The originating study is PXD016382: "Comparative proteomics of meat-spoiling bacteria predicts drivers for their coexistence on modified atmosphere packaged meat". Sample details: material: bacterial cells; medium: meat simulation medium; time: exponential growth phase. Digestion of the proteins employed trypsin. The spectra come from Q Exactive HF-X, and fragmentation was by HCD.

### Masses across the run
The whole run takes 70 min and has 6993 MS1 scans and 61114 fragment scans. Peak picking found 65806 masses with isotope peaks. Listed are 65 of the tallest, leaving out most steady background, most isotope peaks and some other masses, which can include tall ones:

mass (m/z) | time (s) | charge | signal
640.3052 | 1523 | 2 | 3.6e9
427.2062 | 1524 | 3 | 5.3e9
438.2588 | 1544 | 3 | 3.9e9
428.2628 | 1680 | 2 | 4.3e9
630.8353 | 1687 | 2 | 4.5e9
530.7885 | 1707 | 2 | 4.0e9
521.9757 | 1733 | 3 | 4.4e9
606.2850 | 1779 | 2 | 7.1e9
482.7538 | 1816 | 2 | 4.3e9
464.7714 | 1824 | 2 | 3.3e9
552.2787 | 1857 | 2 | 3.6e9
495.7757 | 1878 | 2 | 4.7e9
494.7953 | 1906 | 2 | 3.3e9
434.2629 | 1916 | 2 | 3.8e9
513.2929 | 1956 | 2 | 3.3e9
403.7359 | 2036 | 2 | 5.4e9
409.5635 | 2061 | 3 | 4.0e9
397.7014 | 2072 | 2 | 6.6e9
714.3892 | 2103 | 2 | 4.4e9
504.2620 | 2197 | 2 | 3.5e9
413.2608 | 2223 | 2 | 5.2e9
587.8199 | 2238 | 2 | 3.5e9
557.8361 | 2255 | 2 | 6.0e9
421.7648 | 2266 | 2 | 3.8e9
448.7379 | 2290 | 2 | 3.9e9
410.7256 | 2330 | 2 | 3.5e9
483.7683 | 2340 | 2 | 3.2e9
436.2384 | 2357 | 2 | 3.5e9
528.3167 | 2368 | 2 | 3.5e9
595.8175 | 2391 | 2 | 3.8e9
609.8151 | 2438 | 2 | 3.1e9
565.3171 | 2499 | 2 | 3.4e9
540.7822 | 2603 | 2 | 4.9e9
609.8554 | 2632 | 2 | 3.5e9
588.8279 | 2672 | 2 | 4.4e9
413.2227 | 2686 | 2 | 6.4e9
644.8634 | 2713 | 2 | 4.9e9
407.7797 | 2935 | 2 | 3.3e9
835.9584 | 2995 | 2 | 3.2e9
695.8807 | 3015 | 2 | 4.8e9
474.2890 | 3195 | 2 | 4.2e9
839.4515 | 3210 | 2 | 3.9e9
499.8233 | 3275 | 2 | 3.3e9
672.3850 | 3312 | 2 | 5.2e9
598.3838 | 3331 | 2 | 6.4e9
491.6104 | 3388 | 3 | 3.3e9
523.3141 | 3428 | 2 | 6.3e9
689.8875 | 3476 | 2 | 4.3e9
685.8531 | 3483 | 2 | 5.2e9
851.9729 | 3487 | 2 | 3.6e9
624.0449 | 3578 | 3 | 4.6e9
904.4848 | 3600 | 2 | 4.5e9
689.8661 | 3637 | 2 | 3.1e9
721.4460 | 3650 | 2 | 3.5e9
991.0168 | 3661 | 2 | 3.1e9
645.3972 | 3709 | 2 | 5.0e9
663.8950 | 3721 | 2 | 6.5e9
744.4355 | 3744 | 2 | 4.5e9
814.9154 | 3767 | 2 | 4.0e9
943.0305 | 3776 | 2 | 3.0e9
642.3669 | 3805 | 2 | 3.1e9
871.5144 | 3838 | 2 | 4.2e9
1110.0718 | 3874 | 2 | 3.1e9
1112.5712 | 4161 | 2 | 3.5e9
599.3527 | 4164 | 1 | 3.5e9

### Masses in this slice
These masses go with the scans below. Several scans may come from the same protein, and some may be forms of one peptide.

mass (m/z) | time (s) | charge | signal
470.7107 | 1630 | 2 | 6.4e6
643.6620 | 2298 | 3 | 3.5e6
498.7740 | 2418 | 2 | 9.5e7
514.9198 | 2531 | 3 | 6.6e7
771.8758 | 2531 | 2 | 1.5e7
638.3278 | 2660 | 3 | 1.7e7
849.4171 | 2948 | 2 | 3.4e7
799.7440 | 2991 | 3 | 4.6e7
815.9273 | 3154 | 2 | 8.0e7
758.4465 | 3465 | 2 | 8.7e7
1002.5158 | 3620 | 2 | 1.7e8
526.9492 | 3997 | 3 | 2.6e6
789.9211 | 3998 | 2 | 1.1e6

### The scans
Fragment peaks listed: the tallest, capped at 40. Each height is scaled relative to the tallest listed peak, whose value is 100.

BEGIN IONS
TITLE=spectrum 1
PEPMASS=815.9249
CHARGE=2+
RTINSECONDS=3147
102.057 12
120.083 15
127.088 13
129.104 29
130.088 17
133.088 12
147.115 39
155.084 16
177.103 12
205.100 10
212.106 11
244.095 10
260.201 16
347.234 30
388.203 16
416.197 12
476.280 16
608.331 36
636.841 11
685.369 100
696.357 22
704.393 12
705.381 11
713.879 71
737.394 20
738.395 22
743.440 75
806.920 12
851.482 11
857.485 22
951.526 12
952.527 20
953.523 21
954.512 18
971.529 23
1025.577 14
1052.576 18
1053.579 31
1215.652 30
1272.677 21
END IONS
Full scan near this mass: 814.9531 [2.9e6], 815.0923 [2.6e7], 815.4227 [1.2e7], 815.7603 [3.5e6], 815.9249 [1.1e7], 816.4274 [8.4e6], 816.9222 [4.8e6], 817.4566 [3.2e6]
Identified fragments: y13++ at 685.369 | y7 at 743.440 | y14++ at 713.879 | y1 at 147.115 | y11++ at 608.331 | y11 at 1215.652 | y3 at 347.234 | y1-H2O at 129.104 | y9 at 971.529 | y8 at 857.485 | y9-H2O at 953.523 | y12 at 1272.677 | y9-NH3 at 954.512 | y1-NH3 at 130.088 | a5 at 388.203 | int GP at 155.084 | y4 at 476.280 | y2 at 260.201 | F immonium at 120.083 | int GP-CO at 127.088 | precursor-H2O++ at 806.920 | b5 at 416.197 | E immonium at 102.057 | a2 at 177.103 | int NP at 212.106 | y12++ at 636.841 | b2 at 205.100
Peptide candidates:
#1 GFGPGPFNNPGLESIK (confidence 99%)
Source protein: Endolytic murein transglycosylase (mltG, A0A7Z8CXL3)

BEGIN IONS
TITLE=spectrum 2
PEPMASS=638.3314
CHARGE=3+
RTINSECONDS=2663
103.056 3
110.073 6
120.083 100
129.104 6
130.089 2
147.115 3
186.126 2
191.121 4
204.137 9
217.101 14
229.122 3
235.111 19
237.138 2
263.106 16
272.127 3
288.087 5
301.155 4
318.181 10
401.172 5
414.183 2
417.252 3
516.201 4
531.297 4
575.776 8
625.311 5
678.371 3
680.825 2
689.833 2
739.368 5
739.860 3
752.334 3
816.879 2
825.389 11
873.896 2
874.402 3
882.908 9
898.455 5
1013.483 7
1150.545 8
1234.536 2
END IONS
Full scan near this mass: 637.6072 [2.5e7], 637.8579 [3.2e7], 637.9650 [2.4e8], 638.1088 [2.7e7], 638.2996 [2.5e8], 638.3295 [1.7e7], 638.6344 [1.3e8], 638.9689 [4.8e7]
Identified fragments: F immonium at 120.083 | y2 at 204.137 | b10-H2O++ at 575.776 | b10-H2O at 1150.545 | y5 at 531.297 | y1 at 147.115 | y1-NH3 at 130.089
Peptide candidates:
#1 TDEVMKPFYGTIQAQGK (confidence 60%)
#2 anything else (confidence 40%)
Source protein: Endolytic murein transglycosylase (mltG, A0A7Z8CXL3), if the peptide is right

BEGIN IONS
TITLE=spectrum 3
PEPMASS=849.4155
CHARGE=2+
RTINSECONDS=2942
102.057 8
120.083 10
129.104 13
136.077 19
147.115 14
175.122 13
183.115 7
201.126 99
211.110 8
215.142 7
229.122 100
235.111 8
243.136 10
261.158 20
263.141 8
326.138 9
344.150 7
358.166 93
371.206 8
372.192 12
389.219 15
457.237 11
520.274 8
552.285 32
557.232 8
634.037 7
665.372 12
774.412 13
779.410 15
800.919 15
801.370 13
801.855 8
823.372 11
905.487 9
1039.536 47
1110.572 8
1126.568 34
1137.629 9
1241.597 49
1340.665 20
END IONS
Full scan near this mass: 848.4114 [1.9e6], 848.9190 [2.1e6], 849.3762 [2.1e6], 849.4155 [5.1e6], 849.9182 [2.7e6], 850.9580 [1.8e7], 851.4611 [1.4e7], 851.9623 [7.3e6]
Identified fragments: b2 at 229.122 | a2 at 201.126 | b3 at 358.166 | y10 at 1241.597 | y8 at 1039.536 | y9 at 1126.568 | y4 at 552.285 | y11 at 1340.665 | y2 at 261.158 | Y immonium at 136.077 | y3 at 389.219 | y6 at 779.410 | y1 at 147.115 | y1-H2O at 129.104 | y3-NH3 at 372.192 | y5 at 665.372 | b4 at 457.237 | int LE at 243.136 | int EVD-H2O at 326.138 | y8++ at 520.274 | b2-H2O at 211.110 | y3-H2O at 371.206 | E immonium at 102.057 | int LE-CO at 215.142 | int EVD at 344.150
Peptide candidates:
#1 DLEVDSPYNLYQNK (confidence 99%)
Source protein: Endolytic murein transglycosylase (mltG, A0A7Z8CXL3)

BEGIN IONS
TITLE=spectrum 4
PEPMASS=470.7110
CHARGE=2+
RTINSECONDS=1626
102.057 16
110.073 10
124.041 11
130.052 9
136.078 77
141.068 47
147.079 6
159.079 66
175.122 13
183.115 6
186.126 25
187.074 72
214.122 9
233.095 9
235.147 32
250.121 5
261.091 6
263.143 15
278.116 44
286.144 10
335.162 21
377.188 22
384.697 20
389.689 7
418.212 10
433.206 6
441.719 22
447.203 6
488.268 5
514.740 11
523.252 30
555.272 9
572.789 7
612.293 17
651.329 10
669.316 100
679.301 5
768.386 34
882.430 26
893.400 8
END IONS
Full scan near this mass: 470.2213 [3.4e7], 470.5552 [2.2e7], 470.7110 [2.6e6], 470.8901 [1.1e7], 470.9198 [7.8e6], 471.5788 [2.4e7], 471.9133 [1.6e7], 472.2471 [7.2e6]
Identified fragments: Y immonium at 136.078 | b2 at 187.074 | a2 at 159.079 | a1 at 102.057 | y1 at 175.122 | b3 at 286.144
Peptide candidates:
#1 EGVSYDDR (confidence 80%)
#2 anything else (confidence 20%)
Source protein: Endolytic murein transglycosylase (mltG, A0A7Z8CXL3), if the peptide is right

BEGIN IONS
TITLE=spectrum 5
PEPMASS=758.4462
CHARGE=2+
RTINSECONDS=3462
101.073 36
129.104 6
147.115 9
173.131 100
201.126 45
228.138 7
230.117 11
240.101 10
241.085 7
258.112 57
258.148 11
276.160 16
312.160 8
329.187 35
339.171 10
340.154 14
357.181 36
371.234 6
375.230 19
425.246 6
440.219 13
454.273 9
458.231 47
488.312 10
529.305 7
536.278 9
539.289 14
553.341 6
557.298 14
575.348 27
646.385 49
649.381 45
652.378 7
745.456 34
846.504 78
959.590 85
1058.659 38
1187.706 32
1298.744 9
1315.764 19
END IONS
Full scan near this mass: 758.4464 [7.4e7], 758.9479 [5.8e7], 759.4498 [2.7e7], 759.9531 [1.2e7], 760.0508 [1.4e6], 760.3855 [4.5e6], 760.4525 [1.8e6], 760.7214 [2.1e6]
Identified fragments: a2 at 173.131 | y9 at 959.590 | y8 at 846.504 | int QE at 258.112 | y6 at 646.385 | b4 at 458.231 | y12-H2O++ at 649.381 | b2 at 201.126 | y10 at 1058.659 | int VQE at 357.181 | Q immonium at 101.073 | b3 at 329.187 | y7 at 745.456 | y11 at 1187.706 | y5 at 575.348 | y12 at 1315.764 | y3 at 375.230 | y2 at 276.160 | b5 at 557.298 | b5-H2O at 539.289 | b4-H2O at 440.219 | y2-H2O at 258.148 | int QE-CO at 230.117 | int VQE-H2O at 339.171 | y4 at 488.312 | int QE-H2O at 240.101 | y1 at 147.115 | y12-NH3 at 1298.744 | b3-NH3 at 312.160 | int VQ at 228.138 | a5 at 529.305 | b6-H2O at 652.378 | int VASL at 371.234 | y1-H2O at 129.104
Peptide candidates:
#1 TVQEVLTVASLVEK (confidence 99%)
Source protein: Endolytic murein transglycosylase (mltG, A0A7Z8CXL3)

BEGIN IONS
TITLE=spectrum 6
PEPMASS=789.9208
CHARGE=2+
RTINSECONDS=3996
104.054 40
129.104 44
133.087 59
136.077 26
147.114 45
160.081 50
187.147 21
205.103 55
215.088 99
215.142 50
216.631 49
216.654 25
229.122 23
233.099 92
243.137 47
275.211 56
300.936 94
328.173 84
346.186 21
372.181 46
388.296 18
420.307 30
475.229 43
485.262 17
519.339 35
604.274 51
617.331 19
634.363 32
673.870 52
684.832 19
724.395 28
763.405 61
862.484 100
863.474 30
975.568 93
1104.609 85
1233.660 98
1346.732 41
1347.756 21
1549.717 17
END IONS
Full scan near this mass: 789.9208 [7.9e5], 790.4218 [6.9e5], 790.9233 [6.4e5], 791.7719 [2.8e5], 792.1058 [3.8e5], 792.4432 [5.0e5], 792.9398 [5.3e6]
Identified fragments: y7 at 862.484 | b2-H2O at 215.088 | y10 at 1233.660 | y8 at 975.568 | b2 at 233.099 | y9 at 1104.609 | b3-H2O at 328.173 | y6 at 763.405 | y2 at 275.211 | a2 at 205.103 | y11++ at 673.870 | b5 at 604.274 | int TL at 215.142 | int LE at 243.137 | int LEE at 372.181 | y1 at 147.114 | y1-H2O at 129.104 | b4 at 475.229 | y11 at 1346.732 | M immonium at 104.054 | y4 at 519.339 | y5 at 634.363 | y12++ at 724.395 | int VE at 229.122 | b3 at 346.186 | int TL-CO at 187.147 | y10++ at 617.331 | y3 at 388.296
Peptide candidates:
#1 MTLEEIVEDMIKK (confidence 99%)
Source protein: Endolytic murein transglycosylase (mltG, A0A7Z8CXL3)

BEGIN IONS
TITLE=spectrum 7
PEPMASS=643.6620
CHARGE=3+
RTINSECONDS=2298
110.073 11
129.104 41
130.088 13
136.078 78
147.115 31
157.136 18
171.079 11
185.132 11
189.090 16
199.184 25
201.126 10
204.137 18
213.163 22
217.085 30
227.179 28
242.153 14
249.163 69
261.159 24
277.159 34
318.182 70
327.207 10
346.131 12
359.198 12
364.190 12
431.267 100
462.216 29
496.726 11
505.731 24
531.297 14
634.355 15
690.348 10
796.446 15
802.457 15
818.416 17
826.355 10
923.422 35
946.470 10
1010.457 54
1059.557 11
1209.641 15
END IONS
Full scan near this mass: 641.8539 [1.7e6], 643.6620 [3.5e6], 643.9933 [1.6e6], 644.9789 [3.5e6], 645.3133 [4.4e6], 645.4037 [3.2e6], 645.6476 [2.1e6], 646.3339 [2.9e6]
Identified fragments: Y immonium at 136.078 | y1-H2O at 129.104 | y1 at 147.115 | b2 at 217.085 | y2 at 204.137 | a2 at 189.090 | y8 at 802.457 | y11 at 1209.641 | y5 at 531.297 | y1-NH3 at 130.088 | b3 at 346.131
Peptide candidates:
#1 TDEVM(+15.99)KPFYGTIQAQGK (confidence 90%)
Source protein: Endolytic murein transglycosylase (mltG, A0A7Z8CXL3)

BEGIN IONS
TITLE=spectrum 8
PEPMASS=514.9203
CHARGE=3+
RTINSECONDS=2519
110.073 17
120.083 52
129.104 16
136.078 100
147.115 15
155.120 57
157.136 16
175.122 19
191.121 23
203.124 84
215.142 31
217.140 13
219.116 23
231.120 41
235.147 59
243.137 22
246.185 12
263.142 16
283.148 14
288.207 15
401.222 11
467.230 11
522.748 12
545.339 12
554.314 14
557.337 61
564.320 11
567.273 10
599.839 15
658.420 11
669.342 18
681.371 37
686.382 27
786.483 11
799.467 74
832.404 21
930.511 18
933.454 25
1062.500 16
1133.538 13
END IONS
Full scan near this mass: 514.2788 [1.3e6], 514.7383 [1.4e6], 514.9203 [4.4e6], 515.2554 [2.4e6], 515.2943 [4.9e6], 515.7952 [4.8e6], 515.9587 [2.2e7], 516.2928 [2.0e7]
Identified fragments: Y immonium at 136.078 | a2 at 235.147 | F immonium at 120.083 | y7 at 933.454 | y6 at 832.404 | y1 at 175.122 | y5 at 669.342 | H immonium at 110.073 | y8 at 1062.500 | b2 at 263.142 | y2 at 288.207 | y4 at 554.314 | y9 at 1133.538 | y8-H2O++ at 522.748 | y7++ at 467.230 | y9++ at 567.273
Peptide candidates:
#1 VYFAETYDEHLR (confidence 99%)
Source protein: Endolytic murein transglycosylase (mltG, A0A7Z8CXL3)
Probable co-eluting peptide: VMIEPEIAK, charge 2, m/z 515.29; its peaks: y1 at 147.115 | b2 at 231.120 | y5 at 557.337 | y6 at 686.382 | y7 at 799.467 | y8 at 930.511

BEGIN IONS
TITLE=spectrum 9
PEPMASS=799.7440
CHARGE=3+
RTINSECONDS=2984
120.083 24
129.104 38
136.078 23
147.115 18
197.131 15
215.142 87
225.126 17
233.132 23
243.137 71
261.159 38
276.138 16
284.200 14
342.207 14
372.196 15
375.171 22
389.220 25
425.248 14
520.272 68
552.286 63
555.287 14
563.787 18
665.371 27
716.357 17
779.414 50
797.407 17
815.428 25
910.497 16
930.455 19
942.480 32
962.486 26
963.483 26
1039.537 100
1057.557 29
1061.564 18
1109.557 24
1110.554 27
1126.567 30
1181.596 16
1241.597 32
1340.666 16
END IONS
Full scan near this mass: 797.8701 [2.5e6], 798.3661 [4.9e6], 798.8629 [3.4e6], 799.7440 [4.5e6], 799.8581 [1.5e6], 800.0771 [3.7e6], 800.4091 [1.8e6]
Compared with scan 3, the neutral mass is about 699.39 Da heavier. The peaks in common include scan 3's y4, y5, y6, y8, y8++, y9, y10 and y11. Moved by the same mass: scan 3's b3 to 1057.557 (b9 here).
Identified fragments: y8 at 1039.537 | a2 at 215.142 | b2 at 243.137 | y8++ at 520.272 | y4 at 552.286 | y6 at 779.414 | y1-H2O at 129.104 | y2 at 261.159 | y7 at 942.480 | y10 at 1241.597 | y9 at 1126.567 | b9 at 1057.557 | y5 at 665.371 | b7 at 815.428 | y3 at 389.220 | Y immonium at 136.078 | int PYN at 375.171 | y1 at 147.115 | y9++ at 563.787 | b2-H2O at 225.126 | b7-H2O at 797.407 | b8-H2O at 910.497 | y11 at 1340.666 | y3-NH3 at 372.196 | b4-H2O at 425.248 | b3 at 342.207
Peptide candidates:
#1 ELVTEKDLEVDSPYNLYQNK (confidence 99%)
Source protein: Endolytic murein transglycosylase (mltG, A0A7Z8CXL3)

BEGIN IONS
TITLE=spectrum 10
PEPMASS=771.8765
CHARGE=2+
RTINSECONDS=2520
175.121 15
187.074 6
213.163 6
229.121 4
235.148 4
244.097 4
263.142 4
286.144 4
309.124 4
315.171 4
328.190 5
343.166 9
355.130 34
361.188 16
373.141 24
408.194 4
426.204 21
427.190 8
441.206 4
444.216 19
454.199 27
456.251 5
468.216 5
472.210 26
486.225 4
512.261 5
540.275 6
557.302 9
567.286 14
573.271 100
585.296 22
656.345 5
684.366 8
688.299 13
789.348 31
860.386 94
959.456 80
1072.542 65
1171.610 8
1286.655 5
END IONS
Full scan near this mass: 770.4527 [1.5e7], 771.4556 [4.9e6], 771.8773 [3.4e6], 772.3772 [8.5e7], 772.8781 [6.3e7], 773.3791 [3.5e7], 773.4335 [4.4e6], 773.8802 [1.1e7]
Identified fragments: y1 at 175.121 | a2 at 235.148 | y6-NH3++ at 408.194 | b2 at 263.142
Peptide candidates:
#1 VYFAETYDEHLR (confidence 60%)
#2 anything else (confidence 40%)
Source protein: Endolytic murein transglycosylase (mltG, A0A7Z8CXL3), if the peptide is right

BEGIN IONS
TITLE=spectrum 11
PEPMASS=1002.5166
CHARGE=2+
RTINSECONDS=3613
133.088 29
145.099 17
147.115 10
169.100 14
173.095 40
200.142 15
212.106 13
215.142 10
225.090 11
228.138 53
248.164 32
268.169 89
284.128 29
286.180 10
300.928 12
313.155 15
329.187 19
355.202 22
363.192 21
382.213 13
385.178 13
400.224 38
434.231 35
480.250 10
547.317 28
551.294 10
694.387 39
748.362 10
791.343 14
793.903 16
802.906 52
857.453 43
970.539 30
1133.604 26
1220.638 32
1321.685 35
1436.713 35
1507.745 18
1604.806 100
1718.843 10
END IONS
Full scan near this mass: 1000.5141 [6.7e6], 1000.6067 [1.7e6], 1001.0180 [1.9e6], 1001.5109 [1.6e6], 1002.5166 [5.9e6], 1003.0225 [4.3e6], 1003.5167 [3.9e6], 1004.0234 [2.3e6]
Identified fragments: y14 at 1604.806 | b3-H2O at 268.169 | int LN at 228.138 | y14++ at 802.906 | y7 at 857.453 | b2 at 173.095 | y6 at 694.387 | b4 at 400.224 | y11 at 1321.685 | y12 at 1436.713 | y4 at 434.231 | y10 at 1220.638 | y2 at 248.164 | y8 at 970.539 | int PAD at 284.128 | y5 at 547.317 | y9 at 1133.604 | y3 at 363.192 | int TLN at 329.187 | y13 at 1507.745 | a2 at 145.099 | y14-H2O++ at 793.903 | int LN-CO at 200.142 | int PA at 169.100 | b4-H2O at 382.213 | int PADT at 385.178 | int NP at 212.106 | b5-NH3 at 480.250 | y15 at 1718.843 | b3 at 286.180 | int TL at 215.142 | b6-NH3 at 551.294 | y1 at 147.115
Peptide candidates:
#1 ATLNPADTSYLYFLADTK (confidence 99%)
Source protein: Endolytic murein transglycosylase (mltG, A0A7Z8CXL3)

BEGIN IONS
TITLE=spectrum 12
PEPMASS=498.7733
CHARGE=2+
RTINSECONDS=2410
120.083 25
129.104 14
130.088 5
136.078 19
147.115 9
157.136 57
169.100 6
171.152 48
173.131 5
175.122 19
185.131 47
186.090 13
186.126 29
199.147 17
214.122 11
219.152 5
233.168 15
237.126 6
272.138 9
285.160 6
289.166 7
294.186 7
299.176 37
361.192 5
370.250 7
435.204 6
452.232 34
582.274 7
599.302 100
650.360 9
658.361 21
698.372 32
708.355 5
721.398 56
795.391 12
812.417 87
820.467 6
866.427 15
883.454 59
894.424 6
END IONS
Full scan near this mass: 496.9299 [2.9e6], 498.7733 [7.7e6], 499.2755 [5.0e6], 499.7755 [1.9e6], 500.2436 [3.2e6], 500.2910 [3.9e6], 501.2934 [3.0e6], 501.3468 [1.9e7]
Identified fragments: y4 at 599.302 | y6 at 812.417 | y7 at 883.454 | a2 at 157.136 | b2 at 185.131 | b3 at 299.176 | y3 at 452.232 | y5 at 698.372 | int NV-CO at 186.126 | F immonium at 120.083 | y1 at 175.122 | Y immonium at 136.078 | y7-NH3 at 866.427 | int AN at 186.090 | y6-NH3 at 795.391 | int NV at 214.122 | y2-NH3 at 272.138 | y2 at 289.166 | y4-NH3 at 582.274 | y3-NH3 at 435.204 | int ANV at 285.160 | int NVF at 361.192
Peptide candidates:
#1 IANVFYNR (confidence 99%)
Source protein: Endolytic murein transglycosylase (mltG, A0A7Z8CXL3)

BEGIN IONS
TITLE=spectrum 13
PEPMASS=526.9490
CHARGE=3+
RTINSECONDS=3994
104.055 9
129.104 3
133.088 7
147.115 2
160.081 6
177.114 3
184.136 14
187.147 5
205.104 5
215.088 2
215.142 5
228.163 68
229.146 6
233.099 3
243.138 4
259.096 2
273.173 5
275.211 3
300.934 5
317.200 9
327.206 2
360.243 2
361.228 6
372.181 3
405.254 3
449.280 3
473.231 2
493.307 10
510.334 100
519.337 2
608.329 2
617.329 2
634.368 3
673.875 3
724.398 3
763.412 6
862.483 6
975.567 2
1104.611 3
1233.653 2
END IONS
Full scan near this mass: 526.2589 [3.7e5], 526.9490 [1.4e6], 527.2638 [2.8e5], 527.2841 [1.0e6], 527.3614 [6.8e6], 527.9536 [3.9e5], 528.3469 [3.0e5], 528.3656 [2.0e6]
The same neutral mass as scan 6, at another charge and at about the same time. The peaks in common include scan 6's y6, y7, y8, y9, y10, y10++, y11++ and y12++.
Identified fragments: M immonium at 104.055 | y7 at 862.483 | y6 at 763.412 | a2 at 205.104 | b2 at 233.099 | y12++ at 724.398 | y2 at 275.211 | y5 at 634.368 | y1-H2O at 129.104 | y9 at 1104.611 | y11++ at 673.875 | y8 at 975.567 | y10++ at 617.329 | y1 at 147.115 | y4 at 519.337 | b2-H2O at 215.088 | y10-H2O++ at 608.329 | y10 at 1233.653
Peptide candidates:
#1 MTLEEIVEDMIKK (confidence 99%)
Source protein: Endolytic murein transglycosylase (mltG, A0A7Z8CXL3)

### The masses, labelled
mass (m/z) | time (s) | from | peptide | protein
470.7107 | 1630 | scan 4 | EGVSYDDR (uncertain) | mltG, if the peptide is right
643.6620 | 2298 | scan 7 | TDEVM(+15.99)KPFYGTIQAQGK | mltG
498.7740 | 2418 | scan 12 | IANVFYNR | mltG
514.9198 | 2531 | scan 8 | VYFAETYDEHLR | mltG
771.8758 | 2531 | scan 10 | VYFAETYDEHLR (uncertain) | mltG, if the peptide is right
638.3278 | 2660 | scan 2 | TDEVMKPFYGTIQAQGK (uncertain) | mltG, if the peptide is right
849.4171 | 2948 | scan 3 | DLEVDSPYNLYQNK | mltG
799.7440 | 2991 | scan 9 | ELVTEKDLEVDSPYNLYQNK | mltG
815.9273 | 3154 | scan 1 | GFGPGPFNNPGLESIK | mltG
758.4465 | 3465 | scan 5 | TVQEVLTVASLVEK | mltG
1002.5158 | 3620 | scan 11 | ATLNPADTSYLYFLADTK | mltG
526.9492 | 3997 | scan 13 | MTLEEIVEDMIKK | mltG
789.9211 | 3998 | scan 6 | MTLEEIVEDMIKK | mltG

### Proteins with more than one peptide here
- Scans 1, 3, 5, 6, 7, 8, 9, 11, 12 and 13: 9 peptides of Endolytic murein transglycosylase (mltG, A0A7Z8CXL3). These scans cover residues 225-268, 279-286, 308-361 and 365-376 of its 383 residues. Scans 2, 4 and 10 may belong here too.